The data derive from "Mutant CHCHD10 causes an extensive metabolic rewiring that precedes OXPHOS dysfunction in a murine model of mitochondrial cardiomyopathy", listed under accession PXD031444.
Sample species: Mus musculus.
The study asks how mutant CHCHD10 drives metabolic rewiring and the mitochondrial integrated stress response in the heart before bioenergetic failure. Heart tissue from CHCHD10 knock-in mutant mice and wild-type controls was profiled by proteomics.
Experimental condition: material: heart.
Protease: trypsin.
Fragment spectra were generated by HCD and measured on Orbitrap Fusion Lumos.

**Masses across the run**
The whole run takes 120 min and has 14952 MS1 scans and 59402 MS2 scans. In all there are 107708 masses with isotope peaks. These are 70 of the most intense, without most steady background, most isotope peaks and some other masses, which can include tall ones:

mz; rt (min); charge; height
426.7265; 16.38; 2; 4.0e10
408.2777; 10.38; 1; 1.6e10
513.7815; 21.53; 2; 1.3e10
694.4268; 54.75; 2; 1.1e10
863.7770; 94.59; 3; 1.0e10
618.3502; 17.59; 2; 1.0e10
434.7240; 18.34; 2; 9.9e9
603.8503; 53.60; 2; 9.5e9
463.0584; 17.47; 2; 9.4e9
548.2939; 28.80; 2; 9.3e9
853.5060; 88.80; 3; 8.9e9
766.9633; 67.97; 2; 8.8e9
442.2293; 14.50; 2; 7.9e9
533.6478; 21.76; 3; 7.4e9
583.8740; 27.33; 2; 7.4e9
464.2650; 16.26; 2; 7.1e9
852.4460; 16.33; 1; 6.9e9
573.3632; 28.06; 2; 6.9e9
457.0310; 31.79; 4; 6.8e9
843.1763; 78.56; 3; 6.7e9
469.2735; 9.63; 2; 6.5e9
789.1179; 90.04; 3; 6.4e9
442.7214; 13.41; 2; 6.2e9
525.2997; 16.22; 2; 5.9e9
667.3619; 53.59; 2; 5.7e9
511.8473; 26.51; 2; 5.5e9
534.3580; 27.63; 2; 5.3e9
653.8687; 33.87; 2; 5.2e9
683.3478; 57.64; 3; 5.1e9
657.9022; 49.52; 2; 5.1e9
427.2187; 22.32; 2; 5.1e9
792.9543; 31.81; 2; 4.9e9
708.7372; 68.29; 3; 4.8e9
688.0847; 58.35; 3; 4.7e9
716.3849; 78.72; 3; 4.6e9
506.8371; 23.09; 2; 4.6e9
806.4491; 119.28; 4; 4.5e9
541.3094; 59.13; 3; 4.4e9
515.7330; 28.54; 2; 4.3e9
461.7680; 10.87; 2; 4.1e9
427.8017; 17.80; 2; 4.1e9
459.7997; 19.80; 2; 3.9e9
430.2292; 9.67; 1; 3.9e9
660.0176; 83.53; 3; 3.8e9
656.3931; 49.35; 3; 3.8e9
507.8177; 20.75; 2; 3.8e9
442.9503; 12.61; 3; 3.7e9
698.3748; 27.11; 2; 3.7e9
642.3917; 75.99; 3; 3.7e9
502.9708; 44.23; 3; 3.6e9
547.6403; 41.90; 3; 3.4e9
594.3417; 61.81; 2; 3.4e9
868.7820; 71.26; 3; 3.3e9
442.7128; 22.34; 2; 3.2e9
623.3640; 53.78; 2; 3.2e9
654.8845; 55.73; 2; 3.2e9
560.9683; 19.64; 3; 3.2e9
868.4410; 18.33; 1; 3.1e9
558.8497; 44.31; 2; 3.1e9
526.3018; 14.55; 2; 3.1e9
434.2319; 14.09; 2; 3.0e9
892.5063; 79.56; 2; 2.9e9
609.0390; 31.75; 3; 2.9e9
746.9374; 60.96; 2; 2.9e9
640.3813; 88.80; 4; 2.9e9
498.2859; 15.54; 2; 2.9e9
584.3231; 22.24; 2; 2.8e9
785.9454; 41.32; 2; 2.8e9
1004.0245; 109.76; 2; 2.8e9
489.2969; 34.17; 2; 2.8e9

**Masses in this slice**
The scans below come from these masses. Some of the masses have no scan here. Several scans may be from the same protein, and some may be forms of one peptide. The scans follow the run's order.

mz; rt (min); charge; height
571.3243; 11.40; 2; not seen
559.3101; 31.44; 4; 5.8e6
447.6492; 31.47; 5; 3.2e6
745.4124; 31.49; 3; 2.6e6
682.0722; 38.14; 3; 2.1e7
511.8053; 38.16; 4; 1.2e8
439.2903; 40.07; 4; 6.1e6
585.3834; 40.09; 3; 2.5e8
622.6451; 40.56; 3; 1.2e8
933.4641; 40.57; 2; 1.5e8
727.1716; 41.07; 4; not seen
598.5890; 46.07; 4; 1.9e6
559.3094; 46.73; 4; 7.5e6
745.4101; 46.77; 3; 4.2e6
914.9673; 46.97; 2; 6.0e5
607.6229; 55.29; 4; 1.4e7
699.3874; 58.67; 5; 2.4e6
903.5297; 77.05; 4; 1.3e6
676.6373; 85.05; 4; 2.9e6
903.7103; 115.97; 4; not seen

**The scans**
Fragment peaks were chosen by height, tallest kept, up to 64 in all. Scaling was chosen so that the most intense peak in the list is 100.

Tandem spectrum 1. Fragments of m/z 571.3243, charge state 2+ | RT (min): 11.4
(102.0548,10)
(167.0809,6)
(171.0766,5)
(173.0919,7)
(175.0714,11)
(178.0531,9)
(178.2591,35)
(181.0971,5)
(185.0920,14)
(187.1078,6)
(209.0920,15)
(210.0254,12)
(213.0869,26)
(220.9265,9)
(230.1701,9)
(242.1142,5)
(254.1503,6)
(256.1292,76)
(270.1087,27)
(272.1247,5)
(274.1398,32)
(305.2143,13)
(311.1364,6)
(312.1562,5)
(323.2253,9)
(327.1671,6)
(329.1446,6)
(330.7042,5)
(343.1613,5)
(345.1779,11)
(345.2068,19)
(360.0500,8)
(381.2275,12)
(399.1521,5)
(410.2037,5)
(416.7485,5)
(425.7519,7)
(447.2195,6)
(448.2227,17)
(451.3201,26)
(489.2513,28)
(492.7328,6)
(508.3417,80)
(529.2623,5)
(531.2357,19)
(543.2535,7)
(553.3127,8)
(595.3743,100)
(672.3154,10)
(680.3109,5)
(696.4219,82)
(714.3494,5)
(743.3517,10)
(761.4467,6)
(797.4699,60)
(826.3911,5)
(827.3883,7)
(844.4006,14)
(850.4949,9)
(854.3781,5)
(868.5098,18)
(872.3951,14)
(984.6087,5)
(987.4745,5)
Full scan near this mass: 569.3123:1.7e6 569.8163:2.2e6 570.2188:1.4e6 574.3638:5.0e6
Explained peaks:
| m/z | ion |
|---|---|
| 173.0919 | int AT |
| 175.0714 | b2 |
| 187.1078 | int SV |
| 256.1292 | b3-H2O |
| 274.1398 | b3 |
| 305.2143 | tag ion |
| 327.1671 | b4-H2O |
| 345.1779 | b4 |
| 425.7519 | y6-H2O++ |
| 451.3201 | y1 |
| 508.3417 | y2 |
| 529.2623 | b6-H2O |
| 595.3743 | y3 |
| 696.4219 | y4 |
| 797.4699 | y5 |
| 850.4949 | y6-H2O |
| 868.5098 | y6 |
Match: SSVATTSGK[TMTpro] (prob. 99%)

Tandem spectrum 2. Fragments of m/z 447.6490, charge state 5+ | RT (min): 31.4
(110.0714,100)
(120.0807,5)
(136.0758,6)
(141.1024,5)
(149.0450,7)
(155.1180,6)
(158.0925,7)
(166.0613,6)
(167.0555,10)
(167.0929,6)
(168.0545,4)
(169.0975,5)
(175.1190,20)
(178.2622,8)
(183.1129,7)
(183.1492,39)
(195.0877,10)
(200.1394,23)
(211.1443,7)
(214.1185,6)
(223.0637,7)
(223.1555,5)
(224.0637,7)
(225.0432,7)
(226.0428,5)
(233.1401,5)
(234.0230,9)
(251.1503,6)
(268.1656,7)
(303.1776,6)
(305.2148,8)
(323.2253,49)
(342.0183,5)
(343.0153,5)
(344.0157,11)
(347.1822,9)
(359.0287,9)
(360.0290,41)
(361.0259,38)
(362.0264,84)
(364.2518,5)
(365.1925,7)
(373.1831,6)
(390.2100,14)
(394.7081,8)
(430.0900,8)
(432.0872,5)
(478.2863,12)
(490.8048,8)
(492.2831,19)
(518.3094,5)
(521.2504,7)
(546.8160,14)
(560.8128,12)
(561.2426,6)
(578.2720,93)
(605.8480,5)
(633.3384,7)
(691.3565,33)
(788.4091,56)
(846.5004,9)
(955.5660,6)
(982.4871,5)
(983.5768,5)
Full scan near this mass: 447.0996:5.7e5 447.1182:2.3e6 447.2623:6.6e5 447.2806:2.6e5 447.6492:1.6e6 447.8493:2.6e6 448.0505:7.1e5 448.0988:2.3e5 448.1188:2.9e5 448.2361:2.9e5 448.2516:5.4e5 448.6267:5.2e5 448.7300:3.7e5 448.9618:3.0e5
Explained peaks:
| m/z | ion |
|---|---|
| 110.0714 | Imm-H |
| 158.0925 | y1-NH3 |
| 175.1190 | y1 |
| 268.1656 | int PIG |
| 303.1776 | y3 |
| 305.2148 | tag ion |
| 365.1925 | int NIH |
| 373.1831 | y4-NH3 |
| 390.2100 | y4 |
| 394.7081 | y8++ |
| 521.2504 | y5 |
| 561.2426 | y6-NH3 |
| 578.2720 | y6 |
| 691.3565 | y7 |
| 788.4091 | y8 |
| 982.4871 | y10 |
Match: [TMTpro]-VNIHGGAVSLGHPIGMSGAR (prob. 90%)

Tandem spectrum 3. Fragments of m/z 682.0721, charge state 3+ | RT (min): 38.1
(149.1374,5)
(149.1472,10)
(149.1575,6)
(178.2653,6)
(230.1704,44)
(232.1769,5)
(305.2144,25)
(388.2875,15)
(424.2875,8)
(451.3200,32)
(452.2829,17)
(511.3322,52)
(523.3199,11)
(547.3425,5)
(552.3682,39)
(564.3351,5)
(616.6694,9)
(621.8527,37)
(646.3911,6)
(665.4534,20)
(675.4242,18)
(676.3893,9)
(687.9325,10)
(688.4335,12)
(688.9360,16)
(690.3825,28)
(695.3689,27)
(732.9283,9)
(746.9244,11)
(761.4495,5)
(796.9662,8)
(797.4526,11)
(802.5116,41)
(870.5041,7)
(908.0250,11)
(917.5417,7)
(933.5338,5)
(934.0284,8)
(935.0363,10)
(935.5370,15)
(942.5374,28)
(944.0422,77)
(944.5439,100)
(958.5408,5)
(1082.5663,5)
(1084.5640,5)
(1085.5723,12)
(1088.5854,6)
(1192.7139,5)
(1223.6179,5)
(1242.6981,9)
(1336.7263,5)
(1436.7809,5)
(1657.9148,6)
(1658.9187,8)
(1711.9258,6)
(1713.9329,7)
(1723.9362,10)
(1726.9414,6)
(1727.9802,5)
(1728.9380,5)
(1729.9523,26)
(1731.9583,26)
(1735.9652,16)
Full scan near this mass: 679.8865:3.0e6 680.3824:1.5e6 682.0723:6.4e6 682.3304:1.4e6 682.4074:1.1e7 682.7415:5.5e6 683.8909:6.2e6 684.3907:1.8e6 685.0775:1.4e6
Explained peaks:
| m/z | ion |
|---|---|
| 305.2144 | tag ion |
| 424.2875 | a1 |
| 451.3200 | y1 |
| 452.2829 | b1 |
| 523.3199 | b2 |
| 552.3682 | y2 |
| 564.3351 | b5++ |
| 621.8527 | b6++ |
| 665.4534 | y3 |
| 675.4242 | y6++ |
| 690.3825 | b7++ |
| 695.3689 | b4 |
| 746.9244 | b8++ |
| 761.4495 | y8++ |
| 796.9662 | y9++ |
| 797.4526 | b9++ |
| 802.5116 | y4 |
| 917.5417 | y5 |
| 1242.6981 | b6 |
Match: [TMTpro]-FAGDK[TMTpro]DHLTK[TMTpro] (prob. 99%)

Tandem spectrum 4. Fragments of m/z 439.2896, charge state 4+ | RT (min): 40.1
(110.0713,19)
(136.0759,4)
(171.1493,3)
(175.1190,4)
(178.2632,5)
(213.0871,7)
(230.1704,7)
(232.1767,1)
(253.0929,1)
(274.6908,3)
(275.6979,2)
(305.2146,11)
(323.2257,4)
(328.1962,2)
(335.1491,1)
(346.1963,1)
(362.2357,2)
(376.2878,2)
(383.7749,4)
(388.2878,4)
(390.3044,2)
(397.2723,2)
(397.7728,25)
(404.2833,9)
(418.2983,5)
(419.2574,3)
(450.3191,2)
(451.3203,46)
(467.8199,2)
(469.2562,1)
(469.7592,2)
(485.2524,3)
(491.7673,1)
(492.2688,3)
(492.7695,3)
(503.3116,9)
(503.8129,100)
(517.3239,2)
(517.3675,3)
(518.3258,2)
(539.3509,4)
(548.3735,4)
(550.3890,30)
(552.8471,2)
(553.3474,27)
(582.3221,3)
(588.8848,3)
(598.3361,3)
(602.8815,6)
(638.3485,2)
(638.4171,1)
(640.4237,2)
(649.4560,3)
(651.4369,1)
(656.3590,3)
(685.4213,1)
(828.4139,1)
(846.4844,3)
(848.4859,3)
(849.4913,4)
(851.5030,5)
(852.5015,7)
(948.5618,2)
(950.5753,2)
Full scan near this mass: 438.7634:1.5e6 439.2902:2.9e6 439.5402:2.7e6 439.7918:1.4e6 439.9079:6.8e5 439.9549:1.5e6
Explained peaks:
| m/z | ion |
|---|---|
| 213.0871 | int PD |
| 275.6979 | y2++ |
| 305.2146 | tag ion |
| 362.2357 | b1 |
| 397.7728 | b2++ |
| 451.3203 | y1 |
| 503.8129 | b4++ |
| 550.3890 | y2 |
| 553.3474 | b5++ |
| 602.8815 | b6++ |
| 649.4560 | y3 |
Match: [TMTpro]-GK[TMTpro]PDVVVK[TMTpro] (prob. 99%)

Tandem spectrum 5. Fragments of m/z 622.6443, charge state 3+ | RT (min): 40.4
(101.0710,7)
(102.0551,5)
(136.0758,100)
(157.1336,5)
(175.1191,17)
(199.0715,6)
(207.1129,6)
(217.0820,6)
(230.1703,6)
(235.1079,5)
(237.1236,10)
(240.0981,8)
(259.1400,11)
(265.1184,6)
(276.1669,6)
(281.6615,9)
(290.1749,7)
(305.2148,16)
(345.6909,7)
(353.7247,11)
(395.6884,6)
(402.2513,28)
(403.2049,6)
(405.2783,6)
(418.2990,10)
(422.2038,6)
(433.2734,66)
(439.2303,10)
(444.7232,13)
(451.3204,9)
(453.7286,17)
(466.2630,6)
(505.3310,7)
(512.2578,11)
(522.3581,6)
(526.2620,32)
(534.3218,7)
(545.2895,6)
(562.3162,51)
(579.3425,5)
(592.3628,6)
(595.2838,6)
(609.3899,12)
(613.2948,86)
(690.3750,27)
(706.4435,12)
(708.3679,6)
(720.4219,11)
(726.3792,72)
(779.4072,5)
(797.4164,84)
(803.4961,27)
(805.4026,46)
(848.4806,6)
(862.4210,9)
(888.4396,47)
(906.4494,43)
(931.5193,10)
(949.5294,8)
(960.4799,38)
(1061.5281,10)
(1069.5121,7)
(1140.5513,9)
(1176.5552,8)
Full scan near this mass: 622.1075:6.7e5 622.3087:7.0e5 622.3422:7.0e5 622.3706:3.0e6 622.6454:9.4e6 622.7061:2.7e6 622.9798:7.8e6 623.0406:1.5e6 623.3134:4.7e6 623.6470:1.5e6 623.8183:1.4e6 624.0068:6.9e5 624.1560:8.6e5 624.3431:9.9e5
Explained peaks:
| m/z | ion |
|---|---|
| 101.0710 | Imm-Q |
| 102.0551 | Imm-E |
| 136.0758 | Imm-Y |
| 175.1191 | y1 |
| 199.0715 | int DT-H2O |
| 207.1129 | int YA-CO |
| 217.0820 | int DT |
| 235.1079 | int YA |
| 237.1236 | int TY-CO |
| 259.1400 | y2-NH3 |
| 265.1184 | int TY |
| 276.1669 | y2 |
| 305.2148 | tag ion |
| 405.2783 | a1 |
| 422.2038 | y3-NH3 |
| 433.2734 | b1 |
| 439.2303 | y3 |
| 526.2620 | y4 |
| 534.3218 | a2 |
| 545.2895 | b2-NH3 |
| 562.3162 | b2 |
| 595.2838 | y5-H2O |
| 613.2948 | y5 |
| 690.3750 | b3 |
| 708.3679 | y6-H2O |
| 726.3792 | y6 |
| 779.4072 | y7-H2O |
| 797.4164 | y7 |
| 805.4026 | b4 |
| 888.4396 | b5-H2O |
| 906.4494 | b5 |
| 960.4799 | y8 |
| 1061.5281 | y9 |
| 1069.5121 | b6 |
| 1140.5513 | b7 |
| 1176.5552 | y10 |
Match: [TMTpro]-QEQDTYALSSYTR (prob. 99%)

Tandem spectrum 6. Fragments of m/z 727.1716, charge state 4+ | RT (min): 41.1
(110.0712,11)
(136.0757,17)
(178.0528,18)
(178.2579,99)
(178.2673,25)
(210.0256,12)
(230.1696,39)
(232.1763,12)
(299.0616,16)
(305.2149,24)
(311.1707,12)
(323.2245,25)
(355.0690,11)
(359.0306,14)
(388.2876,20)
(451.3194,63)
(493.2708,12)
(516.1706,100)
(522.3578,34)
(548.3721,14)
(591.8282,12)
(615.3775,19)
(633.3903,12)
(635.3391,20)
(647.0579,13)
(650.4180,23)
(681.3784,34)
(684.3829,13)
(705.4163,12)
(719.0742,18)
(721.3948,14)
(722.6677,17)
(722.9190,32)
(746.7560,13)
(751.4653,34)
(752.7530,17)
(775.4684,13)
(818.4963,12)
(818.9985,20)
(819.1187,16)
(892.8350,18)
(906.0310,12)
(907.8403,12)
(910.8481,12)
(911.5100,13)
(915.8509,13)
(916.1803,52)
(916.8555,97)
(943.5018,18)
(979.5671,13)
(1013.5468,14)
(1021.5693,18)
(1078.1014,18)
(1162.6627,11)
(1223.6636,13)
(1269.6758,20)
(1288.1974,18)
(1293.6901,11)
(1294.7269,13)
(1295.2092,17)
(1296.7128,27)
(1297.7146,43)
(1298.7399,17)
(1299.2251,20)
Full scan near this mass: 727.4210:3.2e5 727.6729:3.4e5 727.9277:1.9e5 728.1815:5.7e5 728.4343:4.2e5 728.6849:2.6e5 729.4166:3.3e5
Explained peaks:
| m/z | ion |
|---|---|
| 136.0757 | Imm-Y |
| 305.2149 | tag ion |
| 451.3194 | y1 |
| 522.3578 | y2 |
| 591.8282 | b8++ |
| 633.3903 | y3-NH3 |
| 635.3391 | b9++ |
| 650.4180 | y3 |
| 681.3784 | b13+++ |
| 719.0742 | b14+++ |
| 722.6677 | prec-H2O++++ |
| 722.9190 | prec-NH3++++ |
| 751.4653 | y4 |
| 752.7530 | b15+++ |
| 818.9985 | y9++ |
| 819.1187 | b17+++ |
| 906.0310 | y11++ |
| 979.5671 | y6 |
| 1021.5693 | b13++ |
| 1078.1014 | b14++ |
| 1269.6758 | b9 |
Match: [TMTpro]-RYPSSISSSPQK[TMTpro]DLTQAK[TMTpro] (prob. 99%)

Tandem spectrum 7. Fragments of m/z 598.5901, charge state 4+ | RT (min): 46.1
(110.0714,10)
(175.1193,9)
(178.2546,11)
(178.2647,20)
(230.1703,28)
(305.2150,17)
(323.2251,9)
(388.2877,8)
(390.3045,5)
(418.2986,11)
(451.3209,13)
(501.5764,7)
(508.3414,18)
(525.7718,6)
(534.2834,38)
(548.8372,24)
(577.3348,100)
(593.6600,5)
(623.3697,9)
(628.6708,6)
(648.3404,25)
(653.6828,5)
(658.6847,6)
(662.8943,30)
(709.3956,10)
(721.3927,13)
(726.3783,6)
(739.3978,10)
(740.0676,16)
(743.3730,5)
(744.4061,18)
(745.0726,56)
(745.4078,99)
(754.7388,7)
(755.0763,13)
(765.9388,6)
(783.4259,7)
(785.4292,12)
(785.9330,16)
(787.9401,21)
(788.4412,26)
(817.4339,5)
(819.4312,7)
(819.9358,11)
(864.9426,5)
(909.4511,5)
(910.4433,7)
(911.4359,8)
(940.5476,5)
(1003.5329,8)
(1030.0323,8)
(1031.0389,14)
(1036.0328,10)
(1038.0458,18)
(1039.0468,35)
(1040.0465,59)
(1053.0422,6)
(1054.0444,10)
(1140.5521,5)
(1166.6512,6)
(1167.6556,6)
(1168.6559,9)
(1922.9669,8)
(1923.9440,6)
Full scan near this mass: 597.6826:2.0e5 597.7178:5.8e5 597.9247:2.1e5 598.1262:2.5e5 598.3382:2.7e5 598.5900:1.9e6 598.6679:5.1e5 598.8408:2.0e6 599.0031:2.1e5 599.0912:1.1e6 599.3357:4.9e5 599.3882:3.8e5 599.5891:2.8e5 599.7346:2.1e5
Explained peaks:
| m/z | ion |
|---|---|
| 305.2150 | tag ion |
| 390.3045 | a1 |
| 418.2986 | b1 |
| 451.3209 | y1 |
| 508.3414 | y2 |
| 525.7718 | y6-NH3++ |
| 534.2834 | y6++ |
| 548.8372 | b4++ |
| 623.3697 | y3 |
| 628.6708 | b10+++ |
| 648.3404 | y8++ |
| 658.6847 | y11+++ |
| 662.8943 | b6++ |
Match: [TMTpro]-IMK[TMTpro]DLDQC[Carbamidomethyl]RDGK[TMTpro] (prob. 99%)

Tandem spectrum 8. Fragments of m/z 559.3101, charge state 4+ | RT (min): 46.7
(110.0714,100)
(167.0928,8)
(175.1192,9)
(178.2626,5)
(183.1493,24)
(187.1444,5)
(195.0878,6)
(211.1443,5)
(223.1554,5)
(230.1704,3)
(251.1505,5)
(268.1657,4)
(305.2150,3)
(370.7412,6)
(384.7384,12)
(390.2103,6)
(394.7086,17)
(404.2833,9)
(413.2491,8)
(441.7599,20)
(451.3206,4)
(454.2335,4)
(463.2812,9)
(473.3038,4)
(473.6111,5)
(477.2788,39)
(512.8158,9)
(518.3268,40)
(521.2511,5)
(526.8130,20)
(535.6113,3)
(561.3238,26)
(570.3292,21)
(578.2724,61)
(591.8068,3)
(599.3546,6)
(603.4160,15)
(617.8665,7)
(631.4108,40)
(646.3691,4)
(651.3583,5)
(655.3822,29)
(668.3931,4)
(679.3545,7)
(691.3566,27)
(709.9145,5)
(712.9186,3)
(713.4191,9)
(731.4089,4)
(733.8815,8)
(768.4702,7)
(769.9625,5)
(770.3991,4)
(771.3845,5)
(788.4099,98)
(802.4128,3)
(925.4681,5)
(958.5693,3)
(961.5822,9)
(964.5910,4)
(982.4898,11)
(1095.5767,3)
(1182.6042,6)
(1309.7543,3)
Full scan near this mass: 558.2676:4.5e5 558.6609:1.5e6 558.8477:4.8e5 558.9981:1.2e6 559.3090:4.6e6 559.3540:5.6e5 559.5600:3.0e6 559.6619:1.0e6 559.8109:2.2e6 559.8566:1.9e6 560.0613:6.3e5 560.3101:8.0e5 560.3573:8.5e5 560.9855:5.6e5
The same neutral mass as scan 2, in a different charge state, but 15 min later. The peaks in common include that scan's y1, y4, y5, y6, y7, y8, y8++ and y10.
Explained peaks:
| m/z | ion |
|---|---|
| 110.0714 | Imm-H |
| 167.0928 | int HG-CO |
| 175.1192 | y1 |
| 183.1493 | int PI-CO |
| 195.0878 | int HG |
| 211.1443 | int PI |
| 223.1554 | int IH-CO |
| 251.1505 | int IH |
| 268.1657 | int PIG |
| 305.2150 | tag ion |
| 384.7384 | b4++ |
| 390.2103 | y4 |
| 394.7086 | y8++ |
| 404.2833 | b1 |
| 413.2491 | b5++ |
| 441.7599 | b6++ |
| 454.2335 | y9-H2O++ |
| 477.2788 | b7++ |
| 518.3268 | b2 |
| 521.2511 | y5 |
| 526.8130 | b8++ |
| 561.3238 | b9-H2O++ |
| 570.3292 | b9++ |
| 578.2724 | y6 |
| 591.8068 | y12++ |
| 603.4160 | a3 |
| 617.8665 | b10-H2O++ |
| 631.4108 | b3 |
| 655.3822 | b11++ |
| 691.3566 | y7 |
| 733.8815 | y16++ |
| 768.4702 | b4 |
| 770.3991 | y8-H2O |
| 771.3845 | y8-NH3 |
| 788.4099 | y8 |
| 802.4128 | y17++ |
| 925.4681 | y9 |
| 982.4898 | y10 |
| 1095.5767 | y11 |
| 1182.6042 | y12 |
| 1309.7543 | b11 |
Match: [TMTpro]-VNIHGGAVSLGHPIGMSGAR (prob. 99%)

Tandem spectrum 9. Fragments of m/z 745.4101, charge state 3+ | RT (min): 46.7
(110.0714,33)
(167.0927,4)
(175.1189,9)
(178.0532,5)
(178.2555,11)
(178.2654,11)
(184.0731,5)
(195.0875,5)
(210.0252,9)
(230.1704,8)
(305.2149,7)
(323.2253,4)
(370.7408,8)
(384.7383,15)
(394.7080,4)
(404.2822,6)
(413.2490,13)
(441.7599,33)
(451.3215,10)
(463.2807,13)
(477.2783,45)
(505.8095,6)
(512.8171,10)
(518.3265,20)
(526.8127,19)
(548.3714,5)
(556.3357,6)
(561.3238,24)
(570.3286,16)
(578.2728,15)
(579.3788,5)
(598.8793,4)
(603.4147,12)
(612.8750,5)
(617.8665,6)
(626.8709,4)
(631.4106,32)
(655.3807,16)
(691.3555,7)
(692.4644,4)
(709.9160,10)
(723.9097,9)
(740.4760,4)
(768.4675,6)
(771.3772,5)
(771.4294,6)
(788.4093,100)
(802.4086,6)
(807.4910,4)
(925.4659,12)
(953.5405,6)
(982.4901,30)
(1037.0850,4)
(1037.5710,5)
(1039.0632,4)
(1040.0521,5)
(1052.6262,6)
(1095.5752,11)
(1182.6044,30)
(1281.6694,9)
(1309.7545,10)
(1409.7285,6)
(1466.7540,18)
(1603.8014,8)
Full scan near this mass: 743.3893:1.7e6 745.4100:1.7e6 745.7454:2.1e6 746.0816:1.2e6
Same neutral mass as scan 2, at another charge, but 15 min later. Shared peaks include scan 2's y1, y6, y7, y8, y8++ and y10.
Explained peaks:
| m/z | ion |
|---|---|
| 110.0714 | Imm-H |
| 167.0927 | int HG-CO |
| 175.1189 | y1 |
| 195.0875 | int HG |
| 305.2149 | tag ion |
| 384.7383 | b4++ |
| 394.7080 | y8++ |
| 404.2822 | b1 |
| 413.2490 | b5++ |
| 441.7599 | b6++ |
| 477.2783 | b7++ |
| 518.3265 | b2 |
| 526.8127 | b8++ |
| 561.3238 | b9-H2O++ |
| 570.3286 | b9++ |
| 578.2728 | y6 |
| 603.4147 | a3 |
| 617.8665 | b10-H2O++ |
| 626.8709 | b10++ |
| 631.4106 | b3 |
| 655.3807 | b11++ |
| 691.3555 | y7 |
| 723.9097 | b12++ |
| 740.4760 | a4 |
| 768.4675 | b4 |
| 771.3772 | y8-NH3 |
| 788.4093 | y8 |
| 802.4086 | y17++ |
| 925.4659 | y9 |
| 953.5405 | b7 |
| 982.4901 | y10 |
| 1052.6262 | b8 |
| 1095.5752 | y11 |
| 1182.6044 | y12 |
| 1281.6694 | y13 |
| 1309.7545 | b11 |
| 1409.7285 | y15 |
| 1466.7540 | y16 |
| 1603.8014 | y17 |
Match: [TMTpro]-VNIHGGAVSLGHPIGMSGAR (prob. 99%)

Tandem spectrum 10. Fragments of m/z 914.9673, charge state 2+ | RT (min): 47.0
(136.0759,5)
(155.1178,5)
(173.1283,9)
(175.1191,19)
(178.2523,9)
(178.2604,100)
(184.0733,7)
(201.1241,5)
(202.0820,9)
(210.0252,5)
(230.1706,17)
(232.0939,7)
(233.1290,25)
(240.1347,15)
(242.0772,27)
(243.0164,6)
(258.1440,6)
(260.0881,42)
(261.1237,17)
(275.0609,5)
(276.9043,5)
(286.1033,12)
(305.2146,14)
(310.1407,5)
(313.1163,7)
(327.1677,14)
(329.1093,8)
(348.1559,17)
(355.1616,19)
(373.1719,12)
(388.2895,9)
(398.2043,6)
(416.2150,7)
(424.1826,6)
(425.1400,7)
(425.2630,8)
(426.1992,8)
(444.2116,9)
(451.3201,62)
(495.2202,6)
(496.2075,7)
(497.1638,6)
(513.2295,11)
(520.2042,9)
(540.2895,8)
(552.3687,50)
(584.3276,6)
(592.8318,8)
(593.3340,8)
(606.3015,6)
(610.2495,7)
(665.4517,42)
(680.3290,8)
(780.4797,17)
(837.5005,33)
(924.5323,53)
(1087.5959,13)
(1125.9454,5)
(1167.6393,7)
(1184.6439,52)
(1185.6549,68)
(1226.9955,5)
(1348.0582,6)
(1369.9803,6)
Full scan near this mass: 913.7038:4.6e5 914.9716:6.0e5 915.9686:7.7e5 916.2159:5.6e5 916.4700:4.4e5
Explained peaks:
| m/z | ion |
|---|---|
| 136.0759 | Imm-Y |
| 173.1283 | int SL-CO |
| 184.0733 | int SN-H2O |
| 201.1241 | int SL |
| 202.0820 | int SN |
| 232.0939 | a3 |
| 233.1290 | int PY-CO |
| 240.1347 | int GSL-H2O |
| 242.0772 | b3-H2O |
| 258.1440 | int GSL |
| 260.0881 | b3 |
| 261.1237 | int PY |
| 305.2146 | tag ion |
| 348.1559 | int PYS |
| 355.1616 | b4-H2O |
| 373.1719 | b4 |
| 416.2150 | a5 |
| 426.1992 | b5-H2O |
| 444.2116 | b5 |
| 451.3201 | y1 |
| 513.2295 | b6-H2O |
| 520.2042 | int PYSGD |
| 552.3687 | y2 |
| 592.8318 | y8++ |
| 593.3340 | y8++ isotope |
| 665.4517 | y3 |
| 780.4797 | y4 |
| 837.5005 | y5 |
| 924.5323 | y6 |
| 1087.5959 | y7 |
| 1184.6439 | y8 |
| 1185.6549 | y8 isotope |
Match: DGSLASNPYSGDLTK[TMTpro] (prob. 99%)

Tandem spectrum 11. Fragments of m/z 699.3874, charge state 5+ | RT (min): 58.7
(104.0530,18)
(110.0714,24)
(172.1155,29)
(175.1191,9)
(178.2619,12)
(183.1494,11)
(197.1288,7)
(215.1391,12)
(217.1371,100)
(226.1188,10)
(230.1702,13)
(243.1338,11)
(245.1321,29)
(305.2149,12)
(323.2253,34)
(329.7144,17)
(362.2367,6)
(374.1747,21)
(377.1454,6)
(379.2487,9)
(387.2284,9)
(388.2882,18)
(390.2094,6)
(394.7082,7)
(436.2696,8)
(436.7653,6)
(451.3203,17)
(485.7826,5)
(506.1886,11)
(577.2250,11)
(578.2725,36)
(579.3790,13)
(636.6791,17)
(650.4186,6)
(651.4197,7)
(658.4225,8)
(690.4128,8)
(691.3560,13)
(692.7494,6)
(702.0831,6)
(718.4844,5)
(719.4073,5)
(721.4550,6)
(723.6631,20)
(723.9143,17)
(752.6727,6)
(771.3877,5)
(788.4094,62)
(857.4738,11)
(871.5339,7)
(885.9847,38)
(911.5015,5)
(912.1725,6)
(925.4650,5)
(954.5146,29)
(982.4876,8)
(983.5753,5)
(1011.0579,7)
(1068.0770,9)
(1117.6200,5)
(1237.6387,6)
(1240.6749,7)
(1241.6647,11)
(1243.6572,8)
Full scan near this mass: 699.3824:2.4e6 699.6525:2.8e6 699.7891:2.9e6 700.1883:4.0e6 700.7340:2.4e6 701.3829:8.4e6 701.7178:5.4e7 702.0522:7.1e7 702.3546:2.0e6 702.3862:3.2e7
Relative to scan 8, this peptide measures about 1258.69 Da heavier. Shared peaks include that scan's y1, y4, y6, y7, y8, y8++, y9 and y10.
Explained peaks:
| m/z | ion |
|---|---|
| 104.0530 | Imm-M |
| 110.0714 | Imm-H |
| 175.1191 | y1 |
| 305.2149 | tag ion |
| 390.2094 | y4 |
| 394.7082 | y8++ |
| 578.2725 | y6 |
| 658.4225 | int PQK[TMTpro] |
| 691.3560 | y7 |
| 771.3877 | y8-NH3 |
| 788.4094 | y8 |
| 871.5339 | int PQK[TMTpro]VN |
| 925.4650 | y9 |
| 982.4876 | y10 |
Match: [TMTpro]-MLEIDPQK[TMTpro]VNIHGGAVSLGHPIGMSGAR (prob. 90%)

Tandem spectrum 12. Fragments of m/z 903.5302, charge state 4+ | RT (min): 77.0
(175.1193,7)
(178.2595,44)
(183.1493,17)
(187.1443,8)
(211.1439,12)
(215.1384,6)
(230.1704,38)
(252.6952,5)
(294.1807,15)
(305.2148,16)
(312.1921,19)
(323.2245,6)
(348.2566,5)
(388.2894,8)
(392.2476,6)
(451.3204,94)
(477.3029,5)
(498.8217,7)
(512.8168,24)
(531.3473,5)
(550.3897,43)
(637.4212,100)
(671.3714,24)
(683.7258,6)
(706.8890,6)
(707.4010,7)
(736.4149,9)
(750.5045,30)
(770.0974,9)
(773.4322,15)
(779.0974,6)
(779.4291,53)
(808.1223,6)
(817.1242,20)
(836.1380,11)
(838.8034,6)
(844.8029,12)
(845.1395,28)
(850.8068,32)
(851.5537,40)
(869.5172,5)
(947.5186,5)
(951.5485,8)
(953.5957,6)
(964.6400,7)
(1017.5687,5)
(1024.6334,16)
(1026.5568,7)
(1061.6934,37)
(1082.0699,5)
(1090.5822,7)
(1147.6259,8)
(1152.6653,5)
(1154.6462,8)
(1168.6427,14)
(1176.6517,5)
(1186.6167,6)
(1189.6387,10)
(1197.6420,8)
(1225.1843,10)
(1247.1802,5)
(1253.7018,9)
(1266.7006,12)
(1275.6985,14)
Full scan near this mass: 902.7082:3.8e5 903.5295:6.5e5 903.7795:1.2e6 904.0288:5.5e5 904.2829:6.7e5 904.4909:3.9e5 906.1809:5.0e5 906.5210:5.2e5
Explained peaks:
| m/z | ion |
|---|---|
| 183.1493 | int PI-CO |
| 187.1443 | int IT-CO |
| 211.1439 | int PI |
| 215.1384 | int IT |
| 294.1807 | int ITP-H2O |
| 305.2148 | tag ion |
| 312.1921 | int ITP |
| 392.2476 | b1 |
| 451.3204 | y1 |
| 477.3029 | b3++ |
| 512.8168 | b4++ |
| 531.3473 | y7++ |
| 550.3897 | y2 |
| 637.4212 | y3 |
| 671.3714 | b6++ |
| 683.7258 | b10+++ |
| 706.8890 | b7++ |
| 707.4010 | b11+++ |
| 736.4149 | b12+++ |
| 750.5045 | y4 |
| 779.4291 | b13+++ |
| 817.1242 | b14+++ |
| 850.8068 | b15+++ |
| 851.5537 | y5 |
| 951.5485 | b9++ |
| 953.5957 | b3 |
| 964.6400 | y6 |
| 1024.6334 | b4 |
| 1061.6934 | y7 |
| 1168.6427 | b13++ |
| 1225.1843 | b14++ |
| 1266.7006 | b15-H2O++ |
| 1275.6985 | b15++ |
Match: [TMTpro]-SK[TMTpro]EAW[Oxidation]DAGK[TMTpro]FASEITPITISVK[TMTpro] (prob. 75%); or another sequence or form (prob. 25%)

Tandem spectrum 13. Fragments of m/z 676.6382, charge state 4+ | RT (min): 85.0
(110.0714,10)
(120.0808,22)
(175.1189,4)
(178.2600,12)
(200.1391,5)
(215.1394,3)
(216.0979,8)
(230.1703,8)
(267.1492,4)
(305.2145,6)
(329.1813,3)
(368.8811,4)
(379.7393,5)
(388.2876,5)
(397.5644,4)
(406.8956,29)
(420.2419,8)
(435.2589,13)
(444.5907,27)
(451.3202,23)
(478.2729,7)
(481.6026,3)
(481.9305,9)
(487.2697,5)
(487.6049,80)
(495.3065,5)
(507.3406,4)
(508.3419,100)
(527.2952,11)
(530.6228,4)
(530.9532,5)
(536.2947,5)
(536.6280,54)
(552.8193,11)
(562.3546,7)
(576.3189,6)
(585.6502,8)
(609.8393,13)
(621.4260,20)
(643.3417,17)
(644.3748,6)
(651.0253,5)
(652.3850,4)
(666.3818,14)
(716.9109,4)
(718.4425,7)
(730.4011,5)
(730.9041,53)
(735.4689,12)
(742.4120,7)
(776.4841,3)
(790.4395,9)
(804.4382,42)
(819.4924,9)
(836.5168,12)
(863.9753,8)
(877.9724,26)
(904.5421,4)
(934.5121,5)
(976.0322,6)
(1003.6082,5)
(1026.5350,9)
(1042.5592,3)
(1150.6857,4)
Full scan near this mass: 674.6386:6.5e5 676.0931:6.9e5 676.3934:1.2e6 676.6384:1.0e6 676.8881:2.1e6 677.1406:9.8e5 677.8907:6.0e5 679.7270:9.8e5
Explained peaks:
| m/z | ion |
|---|---|
| 110.0714 | Imm-H |
| 120.0808 | Imm-F |
| 215.1394 | int LT |
| 216.0979 | int TN |
| 305.2145 | tag ion |
| 329.1813 | int LTN |
| 368.8811 | b4+++ |
| 406.8956 | b5+++ |
| 420.2419 | b1 |
| 444.5907 | b6+++ |
| 451.3202 | y1 |
| 487.6049 | b7+++ |
| 495.3065 | b3++ |
| 508.3419 | y2 |
| 536.6280 | b8+++ |
| 552.8193 | b4++ |
| 585.6502 | b9+++ |
| 609.8393 | b5++ |
| 621.4260 | y3 |
| 666.3818 | b6++ |
| 718.4425 | y4-NH3 |
| 730.9041 | b7++ |
| 735.4689 | y4 |
| 804.4382 | b8++ |
| 819.4924 | y5-NH3 |
| 836.5168 | y5 |
| 877.9724 | b9++ |
| 934.5121 | b10++ |
| 976.0322 | b11-H2O++ |
Match: [TMTpro]-DHK[TMTpro]DNLEFFLTNLGK[TMTpro] (prob. 99%)
Probably co-isolated: [TMTpro]-ASVITQVFHVPLEER/3 at m/z 677.05, with y1 175.1189, b3 562.3546, y5 643.3417, y6 742.4120, b5 776.4841, b6 904.5421, b7 1003.6082, y8 1026.5350, b8 1150.6857

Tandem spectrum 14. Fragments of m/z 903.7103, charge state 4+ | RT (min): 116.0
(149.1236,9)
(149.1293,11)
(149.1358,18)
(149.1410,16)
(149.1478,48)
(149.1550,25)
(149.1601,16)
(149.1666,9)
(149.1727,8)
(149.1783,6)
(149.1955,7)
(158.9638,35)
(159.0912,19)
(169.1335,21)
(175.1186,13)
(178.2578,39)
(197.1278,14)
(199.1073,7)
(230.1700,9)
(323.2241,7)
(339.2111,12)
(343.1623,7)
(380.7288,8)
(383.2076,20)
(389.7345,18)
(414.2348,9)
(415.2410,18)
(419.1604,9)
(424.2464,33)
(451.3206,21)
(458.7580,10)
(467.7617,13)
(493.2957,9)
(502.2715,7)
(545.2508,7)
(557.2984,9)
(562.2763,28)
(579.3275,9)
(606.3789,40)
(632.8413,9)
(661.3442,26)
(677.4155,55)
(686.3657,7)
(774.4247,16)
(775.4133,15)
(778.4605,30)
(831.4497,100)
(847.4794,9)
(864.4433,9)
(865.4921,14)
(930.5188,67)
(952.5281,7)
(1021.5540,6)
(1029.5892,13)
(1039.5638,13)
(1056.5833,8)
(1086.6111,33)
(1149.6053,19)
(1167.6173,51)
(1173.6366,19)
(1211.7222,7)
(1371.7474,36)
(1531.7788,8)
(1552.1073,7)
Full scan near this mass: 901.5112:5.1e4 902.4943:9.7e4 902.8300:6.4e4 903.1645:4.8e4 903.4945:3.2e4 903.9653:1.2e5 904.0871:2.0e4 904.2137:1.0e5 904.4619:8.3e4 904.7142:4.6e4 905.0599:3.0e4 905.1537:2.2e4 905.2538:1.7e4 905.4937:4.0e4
Explained peaks:
| m/z | ion |
|---|---|
| 159.0912 | Imm-W |
| 169.1335 | int PV-CO |
| 175.1186 | y1 |
| 197.1278 | int PV |
| 199.1073 | int PT |
| 343.1623 | int PTSG |
| 383.2076 | int PVW |
| 419.1604 | int TAMD |
| 493.2957 | b2 |
| 545.2508 | y4-NH3 |
| 562.2763 | y4 |
| 606.3789 | b3 |
| 661.3442 | y5 |
| 677.4155 | b4 |
| 686.3657 | y13++ |
| 774.4247 | y6 |
| 778.4605 | b5 |
| 831.4497 | y7 |
| 847.4794 | b6-H2O |
| 865.4921 | b6 |
| 930.5188 | y8 |
| 952.5281 | b7 |
| 1021.5540 | b8-H2O |
| 1029.5892 | y9 |
| 1039.5638 | b8 |
| 1086.6111 | y10 |
| 1149.6053 | b9-H2O |
| 1167.6173 | b9 |
| 1173.6366 | y11 |
| 1371.7474 | y13 |
| 1531.7788 | y14 |
Match: [TMTpro]-STLATSSSQPVWLTAMDC[Carbamidomethyl]PTSGVVGLVNC[Carbamidomethyl]LR (prob. 99%)

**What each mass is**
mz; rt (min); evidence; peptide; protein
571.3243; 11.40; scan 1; SSVATTSGK[TMTpro]; Ubap2l
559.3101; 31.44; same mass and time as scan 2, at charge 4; [TMTpro]-VNIHGGAVSLGHPIGMSGAR; Acat1
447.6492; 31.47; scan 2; [TMTpro]-VNIHGGAVSLGHPIGMSGAR; Acat1
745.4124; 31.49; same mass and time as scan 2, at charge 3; [TMTpro]-VNIHGGAVSLGHPIGMSGAR; Acat1
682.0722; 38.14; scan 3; [TMTpro]-FAGDK[TMTpro]DHLTK[TMTpro]; S100a10
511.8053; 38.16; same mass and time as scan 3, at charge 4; [TMTpro]-FAGDK[TMTpro]DHLTK[TMTpro]; S100a10
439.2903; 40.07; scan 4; [TMTpro]-GK[TMTpro]PDVVVK[TMTpro]; Acat1
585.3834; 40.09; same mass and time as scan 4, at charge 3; [TMTpro]-GK[TMTpro]PDVVVK[TMTpro]; Acat1
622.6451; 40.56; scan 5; [TMTpro]-QEQDTYALSSYTR; Acat1
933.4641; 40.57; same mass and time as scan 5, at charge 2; [TMTpro]-QEQDTYALSSYTR; Acat1
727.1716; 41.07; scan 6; [TMTpro]-RYPSSISSSPQK[TMTpro]DLTQAK[TMTpro]; Ubap2l
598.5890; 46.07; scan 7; [TMTpro]-IMK[TMTpro]DLDQC[Carbamidomethyl]RDGK[TMTpro]; S100a10
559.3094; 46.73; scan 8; [TMTpro]-VNIHGGAVSLGHPIGMSGAR; Acat1
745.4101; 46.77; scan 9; [TMTpro]-VNIHGGAVSLGHPIGMSGAR; Acat1
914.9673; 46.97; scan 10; DGSLASNPYSGDLTK[TMTpro]; Ubap2l
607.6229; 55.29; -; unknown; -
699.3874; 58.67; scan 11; [TMTpro]-MLEIDPQK[TMTpro]VNIHGGAVSLGHPIGMSGAR; Acat1
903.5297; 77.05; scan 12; [TMTpro]-SK[TMTpro]EAW[Oxidation]DAGK[TMTpro]FASEITPITISVK[TMTpro] (uncertain); Acat1, if the peptide is right
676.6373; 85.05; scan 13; [TMTpro]-DHK[TMTpro]DNLEFFLTNLGK[TMTpro]; Fasn
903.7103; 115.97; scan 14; [TMTpro]-STLATSSSQPVWLTAMDC[Carbamidomethyl]PTSGVVGLVNC[Carbamidomethyl]LR; Fasn

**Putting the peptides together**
- Scans 1, 6 and 10: 3 peptides of Ubiquitin-associated protein 2-like (Ubap2l, Q80X50). These scans cover residues 621-638, 798-806 and 870-884 of its 1107 residues.
- Scans 2, 4, 5, 8, 9 and 11: 4 peptides of Acetyl-CoA acetyltransferase, mitochondrial (Acat1, Q8QZT1). These scans cover residues 206-218, 241-248 and 363-390 of its 424 residues. Scan 12 may belong here too.
- Scans 3 and 7: 2 peptides of Protein S100-A10 (S100a10, P08207). These scans cover residues 19-28 and 55-66 of its 97 residues.
- Scans 13 and 14: 2 peptides of Fatty acid synthase (Fasn, P19096). These scans cover residues 788-802 and 1424-1454 of its 2504 residues.